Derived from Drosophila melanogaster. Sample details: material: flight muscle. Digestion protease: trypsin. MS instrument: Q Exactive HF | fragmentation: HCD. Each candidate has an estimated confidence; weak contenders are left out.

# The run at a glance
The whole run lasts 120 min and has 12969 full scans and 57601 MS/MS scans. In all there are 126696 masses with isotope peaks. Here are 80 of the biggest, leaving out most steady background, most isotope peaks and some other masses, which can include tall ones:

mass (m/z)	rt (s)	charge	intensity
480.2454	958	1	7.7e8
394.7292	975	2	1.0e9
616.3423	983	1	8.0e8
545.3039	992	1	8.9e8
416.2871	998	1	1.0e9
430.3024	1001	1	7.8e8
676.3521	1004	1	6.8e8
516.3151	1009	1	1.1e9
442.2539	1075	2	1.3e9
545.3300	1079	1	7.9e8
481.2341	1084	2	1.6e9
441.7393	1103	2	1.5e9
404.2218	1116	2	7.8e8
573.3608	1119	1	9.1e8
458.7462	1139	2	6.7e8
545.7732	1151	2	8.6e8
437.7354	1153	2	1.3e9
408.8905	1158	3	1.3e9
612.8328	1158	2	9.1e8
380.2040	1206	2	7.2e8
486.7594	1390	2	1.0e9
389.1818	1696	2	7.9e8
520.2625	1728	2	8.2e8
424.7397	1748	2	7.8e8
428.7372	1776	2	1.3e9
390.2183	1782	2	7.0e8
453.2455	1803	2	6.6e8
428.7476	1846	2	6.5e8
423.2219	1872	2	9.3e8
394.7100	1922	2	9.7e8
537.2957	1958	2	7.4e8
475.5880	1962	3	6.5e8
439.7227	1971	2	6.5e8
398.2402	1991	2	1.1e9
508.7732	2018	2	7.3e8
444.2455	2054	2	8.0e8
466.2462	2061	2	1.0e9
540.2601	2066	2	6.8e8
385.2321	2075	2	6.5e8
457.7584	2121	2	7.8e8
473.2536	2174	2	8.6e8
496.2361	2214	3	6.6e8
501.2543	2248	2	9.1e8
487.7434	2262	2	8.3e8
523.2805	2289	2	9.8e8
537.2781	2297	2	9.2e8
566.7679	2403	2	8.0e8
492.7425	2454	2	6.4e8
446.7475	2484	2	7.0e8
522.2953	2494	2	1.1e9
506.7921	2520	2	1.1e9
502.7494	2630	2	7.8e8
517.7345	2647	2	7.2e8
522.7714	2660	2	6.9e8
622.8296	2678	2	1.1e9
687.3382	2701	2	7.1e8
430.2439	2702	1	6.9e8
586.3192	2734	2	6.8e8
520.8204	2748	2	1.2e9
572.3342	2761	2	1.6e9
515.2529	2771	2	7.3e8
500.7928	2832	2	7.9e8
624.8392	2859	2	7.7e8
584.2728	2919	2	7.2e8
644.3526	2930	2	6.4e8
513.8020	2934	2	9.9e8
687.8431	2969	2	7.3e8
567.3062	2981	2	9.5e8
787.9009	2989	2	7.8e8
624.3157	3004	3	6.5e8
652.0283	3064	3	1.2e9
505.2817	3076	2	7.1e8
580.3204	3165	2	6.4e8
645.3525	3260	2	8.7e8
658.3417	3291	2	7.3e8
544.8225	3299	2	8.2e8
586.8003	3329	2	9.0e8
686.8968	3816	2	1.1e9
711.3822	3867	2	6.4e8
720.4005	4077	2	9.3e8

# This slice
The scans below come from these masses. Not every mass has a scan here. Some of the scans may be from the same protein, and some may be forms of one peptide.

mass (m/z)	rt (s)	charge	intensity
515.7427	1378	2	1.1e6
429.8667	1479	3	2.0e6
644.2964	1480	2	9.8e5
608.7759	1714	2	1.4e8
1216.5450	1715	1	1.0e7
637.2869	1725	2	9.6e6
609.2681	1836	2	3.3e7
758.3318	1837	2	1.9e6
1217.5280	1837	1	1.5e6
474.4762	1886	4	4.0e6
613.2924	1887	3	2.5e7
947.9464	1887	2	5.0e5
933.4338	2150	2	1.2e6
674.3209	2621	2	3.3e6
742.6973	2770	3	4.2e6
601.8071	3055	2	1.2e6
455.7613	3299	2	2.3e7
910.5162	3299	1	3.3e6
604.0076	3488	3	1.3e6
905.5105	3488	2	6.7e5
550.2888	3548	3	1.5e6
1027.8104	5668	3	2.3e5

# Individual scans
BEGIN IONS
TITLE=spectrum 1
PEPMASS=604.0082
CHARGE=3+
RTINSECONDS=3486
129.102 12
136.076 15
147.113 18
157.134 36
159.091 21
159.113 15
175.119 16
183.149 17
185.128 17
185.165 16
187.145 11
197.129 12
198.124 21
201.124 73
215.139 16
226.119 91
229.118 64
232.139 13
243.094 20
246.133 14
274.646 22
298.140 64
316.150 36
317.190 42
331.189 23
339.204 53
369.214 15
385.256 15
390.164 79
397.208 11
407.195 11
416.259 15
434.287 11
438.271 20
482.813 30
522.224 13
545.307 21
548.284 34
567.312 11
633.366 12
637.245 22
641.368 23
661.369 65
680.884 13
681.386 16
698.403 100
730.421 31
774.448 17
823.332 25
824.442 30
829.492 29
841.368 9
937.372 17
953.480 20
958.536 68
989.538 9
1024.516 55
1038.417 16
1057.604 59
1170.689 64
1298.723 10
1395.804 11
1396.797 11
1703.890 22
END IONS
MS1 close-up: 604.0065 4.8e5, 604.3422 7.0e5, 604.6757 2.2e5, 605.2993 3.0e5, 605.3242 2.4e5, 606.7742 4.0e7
Matches: {"VESVPQLVEVK[Carbamidomethyl]EALGR": "90%"}
Assigned peaks: {"175.12": "y1 +R", "232.14": "y2 +G", "416.26": "y4 +AL", "545.31": "y5 +E", "730.42": "y6 +K[Carbamidomethyl]", "829.49": "y7 +V", "958.54": "y8 +E", "1057.60": "y9 +V", "1170.69": "y10 +L", "1395.80": "y12 +PQ", "698.40": "y12++", "229.12": "b2 +VE", "316.15": "b3 +S", "633.37": "b11++", "641.37": "y11-NH3++", "298.14": "b3-H2O", "397.21": "b4-H2O", "201.12": "a2", "157.13": "int(AL-CO)", "185.13": "int(AL)", "197.13": "int(VP)", "198.12": "int(PQ-CO)", "226.12": "int(PQ)", "339.20": "int(PQL)", "438.27": "int(VPQL)", "567.31": "int(PQLVE)", "1396.80": "y12 iso1"}

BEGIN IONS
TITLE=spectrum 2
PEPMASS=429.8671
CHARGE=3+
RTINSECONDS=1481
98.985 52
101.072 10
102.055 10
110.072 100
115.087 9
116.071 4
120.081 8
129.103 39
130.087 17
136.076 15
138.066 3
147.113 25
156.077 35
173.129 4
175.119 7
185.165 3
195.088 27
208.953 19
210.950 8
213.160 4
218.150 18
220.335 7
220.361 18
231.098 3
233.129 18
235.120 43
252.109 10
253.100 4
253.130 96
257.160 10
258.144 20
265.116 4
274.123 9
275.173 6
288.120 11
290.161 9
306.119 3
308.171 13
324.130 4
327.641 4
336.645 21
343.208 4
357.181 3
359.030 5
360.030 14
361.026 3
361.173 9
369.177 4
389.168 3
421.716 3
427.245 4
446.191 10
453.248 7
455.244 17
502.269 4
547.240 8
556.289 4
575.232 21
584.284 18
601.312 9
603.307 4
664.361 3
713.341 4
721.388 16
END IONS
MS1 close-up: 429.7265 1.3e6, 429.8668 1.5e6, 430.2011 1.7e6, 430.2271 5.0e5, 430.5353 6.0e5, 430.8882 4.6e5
Matches: {"GGHHGEPYTVPH": "99%"}
Assigned peaks: {"156.08": "y1 +H", "253.13": "y2 +P", "453.25": "y4 +TV", "357.18": "y6++ +PY", "252.11": "b3 +GGH", "389.17": "b4 +H", "195.09": "b4++", "446.19": "b5 +G", "575.23": "b6 +E", "288.12": "b6++", "336.65": "b7++ +P", "138.07": "y1-H2O", "235.12": "y2-H2O", "327.64": "b7-H2O++", "361.17": "a4", "547.24": "a6", "265.12": "int(YT)", "306.12": "int(HGE-H2O)", "324.13": "int(HGE)", "102.06": "imm E", "110.07": "imm H", "136.08": "imm Y"}

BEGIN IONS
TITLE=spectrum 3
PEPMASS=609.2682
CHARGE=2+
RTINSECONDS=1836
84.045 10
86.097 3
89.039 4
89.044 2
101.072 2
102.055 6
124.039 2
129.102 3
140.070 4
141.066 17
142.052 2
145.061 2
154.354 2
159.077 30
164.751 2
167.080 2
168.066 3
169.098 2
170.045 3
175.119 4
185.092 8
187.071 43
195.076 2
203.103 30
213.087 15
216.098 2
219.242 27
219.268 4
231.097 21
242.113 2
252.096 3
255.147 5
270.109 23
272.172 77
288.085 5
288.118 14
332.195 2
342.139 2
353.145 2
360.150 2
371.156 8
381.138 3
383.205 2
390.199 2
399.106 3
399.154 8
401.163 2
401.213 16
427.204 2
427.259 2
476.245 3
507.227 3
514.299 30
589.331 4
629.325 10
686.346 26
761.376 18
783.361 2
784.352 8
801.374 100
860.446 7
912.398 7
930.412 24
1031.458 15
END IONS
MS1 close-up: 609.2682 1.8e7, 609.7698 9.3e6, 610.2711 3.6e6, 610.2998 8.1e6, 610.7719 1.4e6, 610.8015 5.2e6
Matches: {"GETEN[Deamidated]GDIEPR": "99%"}
Assigned peaks: {"175.12": "y1 +R", "272.17": "y2 +P", "401.21": "y3 +E", "514.30": "y4 +I", "629.33": "y5 +D", "686.35": "y6 +G", "801.37": "y7 +N[Deamidated]", "930.41": "y8 +E", "1031.46": "y9 +T", "187.07": "b2 +GE", "288.12": "b3 +T", "255.15": "y2-NH3", "383.21": "y3-H2O", "783.36": "y7-H2O", "784.35": "y7-NH3", "912.40": "y8-H2O", "507.23": "y9-H2O++", "270.11": "b3-H2O", "399.15": "b4-H2O", "159.08": "a2", "203.10": "int(ET-CO)", "213.09": "int(ET-H2O)", "231.10": "int(ET)", "288.09": "int(N[Deamidated]GD)", "84.05": "imm E-H2O", "86.10": "imm L/I", "102.06": "imm E"}

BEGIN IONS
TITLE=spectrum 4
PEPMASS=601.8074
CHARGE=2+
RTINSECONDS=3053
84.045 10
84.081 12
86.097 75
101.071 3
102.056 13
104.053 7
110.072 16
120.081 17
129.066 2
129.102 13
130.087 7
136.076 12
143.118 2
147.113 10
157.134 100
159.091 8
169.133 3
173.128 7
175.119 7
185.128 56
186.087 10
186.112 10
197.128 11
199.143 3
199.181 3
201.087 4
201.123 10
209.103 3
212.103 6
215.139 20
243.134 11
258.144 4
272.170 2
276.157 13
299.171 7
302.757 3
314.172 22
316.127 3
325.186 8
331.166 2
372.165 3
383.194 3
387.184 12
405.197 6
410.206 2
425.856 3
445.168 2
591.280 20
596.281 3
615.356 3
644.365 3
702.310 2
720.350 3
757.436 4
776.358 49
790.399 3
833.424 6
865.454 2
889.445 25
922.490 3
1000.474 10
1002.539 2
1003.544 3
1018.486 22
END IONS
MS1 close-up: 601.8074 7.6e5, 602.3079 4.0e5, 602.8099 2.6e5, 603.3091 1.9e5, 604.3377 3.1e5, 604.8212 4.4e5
Matches: {"ALEIGQWEEK": "99%"}
Assigned peaks: {"147.11": "y1 +K", "276.16": "y2 +E", "405.20": "y3 +E", "591.28": "y4 +W", "776.36": "y6 +GQ", "889.45": "y7 +I", "1018.49": "y8 +E", "185.13": "b2 +AL", "314.17": "b3 +E", "129.10": "y1-H2O", "130.09": "y1-NH3", "258.14": "y2-H2O", "387.18": "y3-H2O", "702.31": "y5-NH3", "1000.47": "y8-H2O", "157.13": "a2", "186.09": "int(GQ)", "215.14": "int(LE-CO)", "243.13": "int(LE)", "299.17": "int(IGQ)", "316.13": "int(WE)", "372.17": "int(GQW)", "84.05": "imm E-H2O", "84.08": "imm K-NH3", "86.10": "imm L/I", "101.07": "imm Q", "102.06": "imm E", "159.09": "imm W"}

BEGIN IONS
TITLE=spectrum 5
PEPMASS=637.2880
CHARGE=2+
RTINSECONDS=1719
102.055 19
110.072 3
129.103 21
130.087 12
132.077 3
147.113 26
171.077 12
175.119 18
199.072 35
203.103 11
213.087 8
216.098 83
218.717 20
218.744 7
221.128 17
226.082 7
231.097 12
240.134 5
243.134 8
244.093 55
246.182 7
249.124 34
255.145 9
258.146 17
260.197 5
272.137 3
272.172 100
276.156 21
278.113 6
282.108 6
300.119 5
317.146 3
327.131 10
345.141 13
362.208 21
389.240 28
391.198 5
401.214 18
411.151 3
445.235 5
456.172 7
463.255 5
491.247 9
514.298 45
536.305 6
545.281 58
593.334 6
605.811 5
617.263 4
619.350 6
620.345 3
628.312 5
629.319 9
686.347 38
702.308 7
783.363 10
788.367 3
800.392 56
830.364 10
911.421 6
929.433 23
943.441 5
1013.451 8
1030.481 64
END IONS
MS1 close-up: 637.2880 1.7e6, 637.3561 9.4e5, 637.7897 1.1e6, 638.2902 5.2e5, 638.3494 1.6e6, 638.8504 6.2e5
Matches: {"[Carbamidomethyl]-GETENGDIEPR": "40%", "GE[Carbamidomethyl]TENGDIEPR": "30%"}
Localization is not certain.
Assigned peaks (top candidate): {"175.12": "y1 +R", "272.17": "y2 +P", "401.21": "y3 +E", "514.30": "y4 +I", "629.32": "y5 +D", "686.35": "y6 +G", "800.39": "y7 +N", "929.43": "y8 +E", "1030.48": "y9 +T", "244.09": "b2 +[Carbamidomethyl]-GE", "345.14": "b3 +T", "255.15": "y2-NH3", "783.36": "y7-NH3", "911.42": "y8-H2O", "1013.45": "y9-NH3", "226.08": "b2-H2O", "327.13": "b3-H2O", "456.17": "b4-H2O", "216.10": "a2", "317.15": "a3", "203.10": "int(ET-CO)", "213.09": "int(ET-H2O)", "231.10": "int(ET)", "243.13": "int(IE)", "102.06": "imm E"}

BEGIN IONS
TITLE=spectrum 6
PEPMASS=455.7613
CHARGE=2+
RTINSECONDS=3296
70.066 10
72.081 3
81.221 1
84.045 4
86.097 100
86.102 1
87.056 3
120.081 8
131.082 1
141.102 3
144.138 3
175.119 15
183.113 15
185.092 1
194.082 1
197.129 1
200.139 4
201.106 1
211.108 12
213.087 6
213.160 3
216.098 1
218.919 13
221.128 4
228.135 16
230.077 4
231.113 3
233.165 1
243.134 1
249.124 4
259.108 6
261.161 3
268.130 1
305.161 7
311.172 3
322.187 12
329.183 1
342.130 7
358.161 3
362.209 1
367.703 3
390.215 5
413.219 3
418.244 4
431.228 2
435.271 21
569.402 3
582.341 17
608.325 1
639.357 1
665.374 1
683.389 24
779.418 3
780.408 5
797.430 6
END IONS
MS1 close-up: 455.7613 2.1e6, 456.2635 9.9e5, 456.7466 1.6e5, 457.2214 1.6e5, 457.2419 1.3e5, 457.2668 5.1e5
Matches: {"LNTFLFR": "99%"}
Assigned peaks: {"175.12": "y1 +R", "322.19": "y2 +F", "435.27": "y3 +L", "582.34": "y4 +F", "683.39": "y5 +T", "797.43": "y6 +N", "228.14": "b2 +LN", "329.18": "b3 +T", "305.16": "y2-NH3", "418.24": "y3-NH3", "665.37": "y5-H2O", "779.42": "y6-H2O", "780.41": "y6-NH3", "390.22": "y6-H2O++", "211.11": "b2-NH3", "311.17": "b3-H2O", "200.14": "a2", "216.10": "int(NT)", "221.13": "int(TF-CO)", "231.11": "int(TF-H2O)", "233.17": "int(FL-CO)", "249.12": "int(TF)", "261.16": "int(FL)", "362.21": "int(TFL)", "86.10": "imm L/I", "87.06": "imm N", "120.08": "imm F"}

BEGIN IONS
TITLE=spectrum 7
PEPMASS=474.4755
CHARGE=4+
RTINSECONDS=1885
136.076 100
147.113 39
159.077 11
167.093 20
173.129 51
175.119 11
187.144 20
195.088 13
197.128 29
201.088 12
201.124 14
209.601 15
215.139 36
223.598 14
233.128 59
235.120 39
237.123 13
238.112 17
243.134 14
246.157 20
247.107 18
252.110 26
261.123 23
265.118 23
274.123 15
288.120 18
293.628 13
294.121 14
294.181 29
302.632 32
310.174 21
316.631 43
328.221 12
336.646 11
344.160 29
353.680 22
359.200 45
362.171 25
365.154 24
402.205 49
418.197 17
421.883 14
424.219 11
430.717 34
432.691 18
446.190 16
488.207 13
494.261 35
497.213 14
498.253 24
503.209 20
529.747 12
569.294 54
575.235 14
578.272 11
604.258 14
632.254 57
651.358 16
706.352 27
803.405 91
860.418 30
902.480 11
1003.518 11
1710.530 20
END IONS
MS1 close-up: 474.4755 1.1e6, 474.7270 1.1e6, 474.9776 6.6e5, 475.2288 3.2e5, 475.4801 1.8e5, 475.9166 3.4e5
Matches: {"GGHH[Carbamidomethyl]GEPYTVPHASTYK": "35%", "GGH[Carbamidomethyl]HGEPYTVPHASTYK": "20%", "[Carbamidomethyl]-GGHHGEPYTVPHASTYK": "15%"}
Localization is not certain.
Assigned peaks (top candidate): {"147.11": "y1 +K", "310.17": "y2 +Y", "498.25": "y4 +ST", "569.29": "y5 +A", "706.35": "y6 +H", "353.68": "y6++", "803.41": "y7 +P", "402.21": "y7++", "902.48": "y8 +V", "1003.52": "y9 +T", "421.88": "y11+++ +PY", "252.11": "b3 +GGH", "446.19": "b4 +H[Carbamidomethyl]", "223.60": "b4++", "503.21": "b5 +G", "632.25": "b6 +E", "316.63": "b6++", "365.15": "b7++ +P", "497.21": "b9++ +YT", "488.21": "b9-H2O++", "418.20": "a4", "604.26": "a6", "159.08": "int(AS)", "167.09": "int(GH-CO)", "173.13": "int(TV-CO)", "195.09": "int(GH)", "197.13": "int(VP)", "201.12": "int(TV)", "233.13": "int(PY-CO)", "235.12": "int(PH)", "237.12": "int(YT-CO)", "247.11": "int(YT-H2O)", "261.12": "int(PY)", "265.12": "int(YT)", "344.16": "int(PYT-H2O)", "362.17": "int(PYT)", "136.08": "imm Y"}

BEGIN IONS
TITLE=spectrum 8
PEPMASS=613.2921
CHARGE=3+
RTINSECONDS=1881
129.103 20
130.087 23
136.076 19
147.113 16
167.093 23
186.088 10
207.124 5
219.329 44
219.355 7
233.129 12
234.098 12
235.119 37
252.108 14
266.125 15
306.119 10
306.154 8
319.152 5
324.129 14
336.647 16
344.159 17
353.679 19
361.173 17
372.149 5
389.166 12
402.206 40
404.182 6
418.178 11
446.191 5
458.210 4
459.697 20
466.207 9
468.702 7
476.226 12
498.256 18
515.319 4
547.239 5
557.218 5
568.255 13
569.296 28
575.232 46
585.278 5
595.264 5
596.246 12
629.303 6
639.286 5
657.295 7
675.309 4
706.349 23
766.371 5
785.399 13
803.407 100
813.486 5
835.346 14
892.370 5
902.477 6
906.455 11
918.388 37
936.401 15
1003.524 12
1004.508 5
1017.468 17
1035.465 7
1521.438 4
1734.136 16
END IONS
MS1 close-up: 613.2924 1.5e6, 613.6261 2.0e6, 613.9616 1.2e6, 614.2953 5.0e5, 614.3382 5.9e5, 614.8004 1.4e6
Relative to scan 2, the neutral mass is about 550.28 Da heavier. Shared peaks include scan 2's b3, b4, b5, b6 and b7++. Shifted by that mass: scan 2's y1 to 706.35 (y6 here), y2 to 803.41 (y7 here), y4 to 1003.52 (y9 here).
Matches: {"GGHHGEPYTVPHASTYK": "99%"}
Assigned peaks: {"147.11": "y1 +K", "498.26": "y4 +STY", "569.30": "y5 +A", "706.35": "y6 +H", "353.68": "y6++", "803.41": "y7 +P", "402.21": "y7++", "902.48": "y8 +V", "1003.52": "y9 +T", "252.11": "b3 +GGH", "389.17": "b4 +H", "446.19": "b5 +G", "575.23": "b6 +E", "336.65": "b7++ +P", "835.35": "b8 +Y", "418.18": "b8++", "936.40": "b9 +T", "468.70": "b9++", "1035.47": "b10 +V", "129.10": "y1-H2O", "130.09": "y1-NH3", "785.40": "y7-H2O", "234.10": "b3-H2O", "557.22": "b6-H2O", "918.39": "b9-H2O", "459.70": "b9-H2O++", "361.17": "a4", "547.24": "a6", "207.12": "int(PH-CO)", "235.12": "int(PH)", "306.12": "int(HGE-H2O)", "306.15": "int(PHA)", "324.13": "int(HGE)", "657.30": "int(PHASTY)", "136.08": "imm Y"}

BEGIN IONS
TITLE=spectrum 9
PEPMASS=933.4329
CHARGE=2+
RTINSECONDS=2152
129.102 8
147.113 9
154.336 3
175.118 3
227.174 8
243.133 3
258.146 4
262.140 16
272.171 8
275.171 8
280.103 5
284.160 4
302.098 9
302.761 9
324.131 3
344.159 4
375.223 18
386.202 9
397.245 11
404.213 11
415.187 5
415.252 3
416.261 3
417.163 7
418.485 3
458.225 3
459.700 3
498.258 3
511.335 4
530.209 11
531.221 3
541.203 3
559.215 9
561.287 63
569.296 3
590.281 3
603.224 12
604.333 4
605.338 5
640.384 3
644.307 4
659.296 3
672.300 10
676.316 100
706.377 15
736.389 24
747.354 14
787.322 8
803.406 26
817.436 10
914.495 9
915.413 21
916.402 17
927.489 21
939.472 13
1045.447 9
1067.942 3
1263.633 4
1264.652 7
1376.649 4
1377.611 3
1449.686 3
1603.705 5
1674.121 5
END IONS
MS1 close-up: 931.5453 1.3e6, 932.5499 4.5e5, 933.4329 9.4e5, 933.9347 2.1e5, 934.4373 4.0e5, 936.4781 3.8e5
Matches: {"[Formyl]-GGHHGEPYTVPHASTYK": "30%"}
Assigned peaks: {"147.11": "y1 +K", "498.26": "y4 +STY", "569.30": "y5 +A", "803.41": "y7 +PH", "1263.63": "y11", "1449.69": "y13 +GE", "280.10": "b3 +[Formyl]-GGH", "417.16": "b4 +H", "603.22": "b6 +GE", "129.10": "y1-H2O", "1045.45": "b10-H2O"}

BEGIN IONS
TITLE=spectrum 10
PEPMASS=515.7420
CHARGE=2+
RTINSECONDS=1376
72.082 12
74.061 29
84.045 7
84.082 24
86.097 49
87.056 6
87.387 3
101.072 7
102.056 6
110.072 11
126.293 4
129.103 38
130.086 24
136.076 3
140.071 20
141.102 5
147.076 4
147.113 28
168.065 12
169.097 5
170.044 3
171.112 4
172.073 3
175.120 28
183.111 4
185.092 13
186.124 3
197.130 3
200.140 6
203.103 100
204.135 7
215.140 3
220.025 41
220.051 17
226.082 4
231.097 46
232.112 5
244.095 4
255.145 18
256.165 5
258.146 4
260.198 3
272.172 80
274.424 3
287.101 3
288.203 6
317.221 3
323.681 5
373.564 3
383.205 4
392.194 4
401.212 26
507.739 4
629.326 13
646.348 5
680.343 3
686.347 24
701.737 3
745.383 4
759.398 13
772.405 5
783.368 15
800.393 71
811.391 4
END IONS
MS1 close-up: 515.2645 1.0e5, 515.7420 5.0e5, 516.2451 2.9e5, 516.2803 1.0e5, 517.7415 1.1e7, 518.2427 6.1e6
Relative to scan 3, the neutral mass is about 187.05 Da lighter. Shared peaks include that scan's y1, y2, y3, y5 and y6.
Matches: {"TENGDIEPR": "99%"}
Assigned peaks: {"175.12": "y1 +R", "272.17": "y2 +P", "401.21": "y3 +E", "629.33": "y5 +DI", "686.35": "y6 +G", "800.39": "y7 +N", "231.10": "b2 +TE", "255.15": "y2-NH3", "383.21": "y3-H2O", "783.37": "y7-NH3", "74.06": "a1", "203.10": "a2", "172.07": "int(NG)", "226.08": "int(EN-H2O)", "244.10": "int(EN)", "287.10": "int(NGD)", "84.05": "imm E-H2O", "86.10": "imm L/I", "87.06": "imm N", "102.06": "imm E"}

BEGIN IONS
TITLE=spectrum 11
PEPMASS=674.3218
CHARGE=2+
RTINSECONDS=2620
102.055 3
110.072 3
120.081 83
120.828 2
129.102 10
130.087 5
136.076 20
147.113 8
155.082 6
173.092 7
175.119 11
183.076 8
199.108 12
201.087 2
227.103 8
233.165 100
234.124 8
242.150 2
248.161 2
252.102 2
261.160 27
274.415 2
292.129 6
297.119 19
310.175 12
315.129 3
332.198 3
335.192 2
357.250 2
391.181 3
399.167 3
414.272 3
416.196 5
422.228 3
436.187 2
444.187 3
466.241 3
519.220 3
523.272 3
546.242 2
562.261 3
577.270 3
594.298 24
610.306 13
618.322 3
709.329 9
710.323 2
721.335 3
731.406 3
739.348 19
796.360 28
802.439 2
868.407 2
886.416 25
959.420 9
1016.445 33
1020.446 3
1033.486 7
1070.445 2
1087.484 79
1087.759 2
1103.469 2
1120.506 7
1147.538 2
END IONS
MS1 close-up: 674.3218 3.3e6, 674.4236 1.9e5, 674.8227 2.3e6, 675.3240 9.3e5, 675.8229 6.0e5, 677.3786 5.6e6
Matches: {"FIAGYSDQYQR": "99%"}
Assigned peaks: {"175.12": "y1 +R", "466.24": "y3 +YQ", "594.30": "y4 +Q", "709.33": "y5 +D", "796.36": "y6 +S", "959.42": "y7 +Y", "1016.45": "y8 +G", "1087.48": "y9 +A", "261.16": "b2 +FI", "332.20": "b3 +A", "577.27": "y4-NH3", "233.17": "a2", "242.15": "int(IAG)", "292.13": "int(QY)", "120.08": "imm F", "136.08": "imm Y"}

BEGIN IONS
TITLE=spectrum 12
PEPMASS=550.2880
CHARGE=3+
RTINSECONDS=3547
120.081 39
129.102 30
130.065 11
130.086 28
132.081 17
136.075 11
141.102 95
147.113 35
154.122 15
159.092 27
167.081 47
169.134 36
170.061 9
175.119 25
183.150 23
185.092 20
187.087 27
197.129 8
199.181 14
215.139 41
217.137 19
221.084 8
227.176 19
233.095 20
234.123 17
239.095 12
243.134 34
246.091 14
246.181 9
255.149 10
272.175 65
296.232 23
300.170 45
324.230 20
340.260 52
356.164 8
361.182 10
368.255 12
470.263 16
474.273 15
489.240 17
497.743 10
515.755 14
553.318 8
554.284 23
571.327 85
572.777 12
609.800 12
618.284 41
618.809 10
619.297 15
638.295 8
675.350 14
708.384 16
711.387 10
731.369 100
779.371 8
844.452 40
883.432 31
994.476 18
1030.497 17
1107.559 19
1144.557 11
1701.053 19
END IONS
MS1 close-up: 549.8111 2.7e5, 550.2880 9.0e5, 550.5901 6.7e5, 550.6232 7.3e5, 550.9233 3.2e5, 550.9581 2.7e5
Matches: {"LWLELGNDHPPMVK": "99%"}
Assigned peaks: {"147.11": "y1 +K", "246.18": "y2 +V", "474.27": "y4 +PM", "571.33": "y5 +P", "708.38": "y6 +H", "994.48": "y9 +GND", "497.74": "y9++", "1107.56": "y10 +L", "554.28": "y10++", "618.81": "y11++ +E", "675.35": "y12++ +L", "300.17": "b2 +LW", "129.10": "y1-H2O", "130.09": "y1-NH3", "609.80": "y11-H2O++", "272.18": "a2", "159.09": "imm W"}

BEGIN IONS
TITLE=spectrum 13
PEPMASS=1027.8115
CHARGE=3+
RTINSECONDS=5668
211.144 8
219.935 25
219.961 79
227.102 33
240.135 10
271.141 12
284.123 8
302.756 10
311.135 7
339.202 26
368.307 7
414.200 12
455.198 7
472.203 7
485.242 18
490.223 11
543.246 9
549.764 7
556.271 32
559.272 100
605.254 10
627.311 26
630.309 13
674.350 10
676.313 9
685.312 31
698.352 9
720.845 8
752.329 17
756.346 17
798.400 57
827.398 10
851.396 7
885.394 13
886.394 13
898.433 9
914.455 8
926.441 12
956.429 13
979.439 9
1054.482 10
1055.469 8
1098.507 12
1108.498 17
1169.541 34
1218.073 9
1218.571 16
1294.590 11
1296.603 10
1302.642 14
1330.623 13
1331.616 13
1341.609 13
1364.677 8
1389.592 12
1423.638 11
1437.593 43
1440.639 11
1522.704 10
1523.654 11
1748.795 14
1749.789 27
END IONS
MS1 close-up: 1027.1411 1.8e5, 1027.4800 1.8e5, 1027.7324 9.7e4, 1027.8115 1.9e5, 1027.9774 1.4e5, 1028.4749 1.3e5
Matches: unknown

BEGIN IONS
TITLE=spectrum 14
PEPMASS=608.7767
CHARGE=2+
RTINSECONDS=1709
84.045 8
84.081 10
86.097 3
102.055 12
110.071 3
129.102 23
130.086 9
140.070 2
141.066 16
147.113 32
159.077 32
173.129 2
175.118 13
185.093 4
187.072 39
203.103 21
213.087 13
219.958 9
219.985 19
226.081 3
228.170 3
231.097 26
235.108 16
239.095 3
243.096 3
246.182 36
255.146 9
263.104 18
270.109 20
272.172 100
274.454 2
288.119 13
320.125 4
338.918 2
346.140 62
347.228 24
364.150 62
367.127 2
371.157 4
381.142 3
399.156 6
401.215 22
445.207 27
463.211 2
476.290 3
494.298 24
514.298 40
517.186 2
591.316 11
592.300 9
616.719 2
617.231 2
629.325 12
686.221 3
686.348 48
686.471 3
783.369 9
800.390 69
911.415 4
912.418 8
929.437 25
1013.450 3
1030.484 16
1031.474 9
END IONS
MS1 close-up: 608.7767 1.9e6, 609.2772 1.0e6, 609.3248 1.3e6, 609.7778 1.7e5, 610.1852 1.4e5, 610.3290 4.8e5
Against scan 3, this peptide measures about 0.98 Da lighter. Shared peaks include scan 3's b2, b3, y1, y2, y3, y4, y5 and y6. Moved by the same mass: that scan's y7 to 800.39, y8 to 929.44, y9 to 1030.48.
Matches: {"GETENGDIEPR": "99%"}
Assigned peaks: {"175.12": "y1 +R", "272.17": "y2 +P", "401.22": "y3 +E", "514.30": "y4 +I", "629.33": "y5 +D", "686.35": "y6 +G", "800.39": "y7 +N", "929.44": "y8 +E", "1030.48": "y9 +T", "187.07": "b2 +GE", "288.12": "b3 +T", "255.15": "y2-NH3", "783.37": "y7-NH3", "911.42": "y8-H2O", "1013.45": "y9-NH3", "270.11": "b3-H2O", "686.22": "b7-NH3", "159.08": "a2", "203.10": "int(ET-CO)", "213.09": "int(ET-H2O)", "231.10": "int(ET)", "84.05": "imm E-H2O", "86.10": "imm L/I", "102.06": "imm E"}

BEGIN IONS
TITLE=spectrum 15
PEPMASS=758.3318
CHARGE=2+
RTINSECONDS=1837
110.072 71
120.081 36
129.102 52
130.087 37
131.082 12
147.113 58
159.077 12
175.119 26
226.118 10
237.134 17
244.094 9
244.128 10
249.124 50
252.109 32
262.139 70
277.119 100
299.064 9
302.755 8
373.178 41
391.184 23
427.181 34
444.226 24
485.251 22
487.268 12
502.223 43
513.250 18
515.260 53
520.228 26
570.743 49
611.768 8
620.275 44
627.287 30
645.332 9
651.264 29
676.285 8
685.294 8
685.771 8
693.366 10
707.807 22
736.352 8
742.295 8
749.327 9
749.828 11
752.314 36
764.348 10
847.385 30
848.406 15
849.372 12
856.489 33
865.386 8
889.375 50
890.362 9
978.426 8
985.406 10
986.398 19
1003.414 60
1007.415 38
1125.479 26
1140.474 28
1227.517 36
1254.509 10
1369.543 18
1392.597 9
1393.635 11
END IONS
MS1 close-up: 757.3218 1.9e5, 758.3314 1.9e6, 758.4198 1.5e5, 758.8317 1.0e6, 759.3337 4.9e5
Matches: {"FEVHNHTMEEDK": "99%"}
Assigned peaks: {"147.11": "y1 +K", "262.14": "y2 +D", "391.18": "y3 +E", "520.23": "y4 +E", "651.26": "y5 +M", "752.31": "y6 +T", "889.38": "y7 +H", "1003.41": "y8 +N", "1140.47": "y9 +H", "570.74": "y9++", "620.28": "y10++ +V", "277.12": "b2 +FE", "513.25": "b4 +VH", "627.29": "b5 +N", "764.35": "b6 +H", "865.39": "b7 +T", "1125.48": "b9 +ME", "1254.51": "b10 +E", "1369.54": "b11 +D", "129.10": "y1-H2O", "130.09": "y1-NH3", "244.13": "y2-H2O", "373.18": "y3-H2O", "502.22": "y4-H2O", "985.41": "y8-H2O", "986.40": "y8-NH3", "611.77": "y10-NH3++", "847.39": "b7-H2O", "978.43": "b8-H2O", "676.29": "b11-H2O++", "249.12": "a2", "485.25": "a4", "736.35": "a6", "749.33": "p-H2O++", "749.83": "p-NH3++", "237.13": "int(VH)", "252.11": "int(HN)", "110.07": "imm H", "120.08": "imm F"}

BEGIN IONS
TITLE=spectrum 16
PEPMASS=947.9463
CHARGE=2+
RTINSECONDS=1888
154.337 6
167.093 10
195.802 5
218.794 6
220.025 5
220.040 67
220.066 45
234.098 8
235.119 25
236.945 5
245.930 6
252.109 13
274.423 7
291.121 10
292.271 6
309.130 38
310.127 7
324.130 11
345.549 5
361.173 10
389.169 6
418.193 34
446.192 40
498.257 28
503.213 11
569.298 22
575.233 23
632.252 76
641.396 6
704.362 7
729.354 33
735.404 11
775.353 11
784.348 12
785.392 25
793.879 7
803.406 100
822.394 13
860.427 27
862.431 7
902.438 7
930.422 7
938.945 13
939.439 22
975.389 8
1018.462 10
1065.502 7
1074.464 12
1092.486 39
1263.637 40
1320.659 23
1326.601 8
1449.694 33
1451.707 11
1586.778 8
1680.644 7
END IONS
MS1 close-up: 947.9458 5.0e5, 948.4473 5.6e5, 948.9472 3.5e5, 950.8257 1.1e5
Matches: {"GGH[Carbamidomethyl]HGEPYTVPHASTYK": "20%", "GGHH[Carbamidomethyl]GEPYTVPHASTYK": "10%", "[Carbamidomethyl]-GGHHGEPYTVPHASTYK": "10%"}
Localization is not certain.
Assigned peaks (top candidate): {"498.26": "y4", "569.30": "y5 +A", "803.41": "y7 +PH", "1263.64": "y11", "1449.69": "y13 +GE", "1586.78": "y14 +H", "793.88": "y14++", "309.13": "b3 +GGH[Carbamidomethyl]", "446.19": "b4 +H", "503.21": "b5 +G", "632.25": "b6 +E", "1092.49": "b10", "1326.60": "b12 +PH", "785.39": "y7-H2O", "291.12": "b3-H2O", "975.39": "b9-H2O", "1074.46": "b10-H2O", "784.35": "b15-H2O++", "418.19": "a4", "938.95": "p-H2O++", "939.44": "p-NH3++", "235.12": "int(PH)", "252.11": "int(GH[Carbamidomethyl])", "324.13": "int(HGE)", "389.17": "int(GH[Carbamidomethyl]H)"}

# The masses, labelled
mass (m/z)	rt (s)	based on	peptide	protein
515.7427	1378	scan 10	TENGDIEPR	Strn-Mlck
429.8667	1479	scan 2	GGHHGEPYTVPH	ND-B12
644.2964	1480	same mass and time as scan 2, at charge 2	GGHHGEPYTVPH	ND-B12
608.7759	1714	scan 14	GETENGDIEPR	Strn-Mlck
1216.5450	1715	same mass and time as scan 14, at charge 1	GETENGDIEPR	Strn-Mlck
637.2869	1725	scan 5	[Carbamidomethyl]-GETENGDIEPR (only a guess)	Strn-Mlck, if the peptide is right
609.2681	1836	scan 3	GETEN[Deamidated]GDIEPR	Strn-Mlck
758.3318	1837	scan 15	FEVHNHTMEEDK	HemK1
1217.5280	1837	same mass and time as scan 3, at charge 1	GETEN[Deamidated]GDIEPR	Strn-Mlck
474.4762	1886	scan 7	GGHH[Carbamidomethyl]GEPYTVPHASTYK (only a guess)	ND-B12, if the peptide is right
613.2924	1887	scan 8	GGHHGEPYTVPHASTYK	ND-B12
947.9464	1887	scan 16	GGH[Carbamidomethyl]HGEPYTVPHASTYK (only a guess)	ND-B12, if the peptide is right
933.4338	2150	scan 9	[Formyl]-GGHHGEPYTVPHASTYK (only a guess)	ND-B12, if the peptide is right
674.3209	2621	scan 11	FIAGYSDQYQR	HemK1
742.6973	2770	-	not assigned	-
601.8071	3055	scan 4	ALEIGQWEEK	HemK1
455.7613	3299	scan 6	LNTFLFR	ND-B12
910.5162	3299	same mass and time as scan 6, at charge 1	LNTFLFR	ND-B12
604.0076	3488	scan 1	VESVPQLVEVK[Carbamidomethyl]EALGR	ND-B12
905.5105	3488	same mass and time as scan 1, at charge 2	VESVPQLVEVK[Carbamidomethyl]EALGR	ND-B12
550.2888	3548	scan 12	LWLELGNDHPPMVK	HemK1
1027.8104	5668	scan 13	not assigned	-

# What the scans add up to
- Scans 1, 2, 6 and 8: 4 peptides of NADH dehydrogenase [ubiquinone] 1 beta subcomplex subunit 3 (ND-B12, Q9W2E8). These scans cover residues 2-34 and 61-67 of its 110 residues. Scans 7, 9 and 16 may belong here too.
- Scans 3, 10 and 14: 2 peptides of Stretchin-Mlck, isoform R (Strn-Mlck, A1ZA73). These scans cover residues 2-12 of its 1918 residues. Scan 5 may belong here too.
- Scans 4, 11, 12 and 15: 4 peptides of peptide chain release factor N(5)-glutamine methyltransferase (HemK1, Q95R65). These scans cover residues 41-50, 203-214, 283-296 and 309-319 of its 328 residues.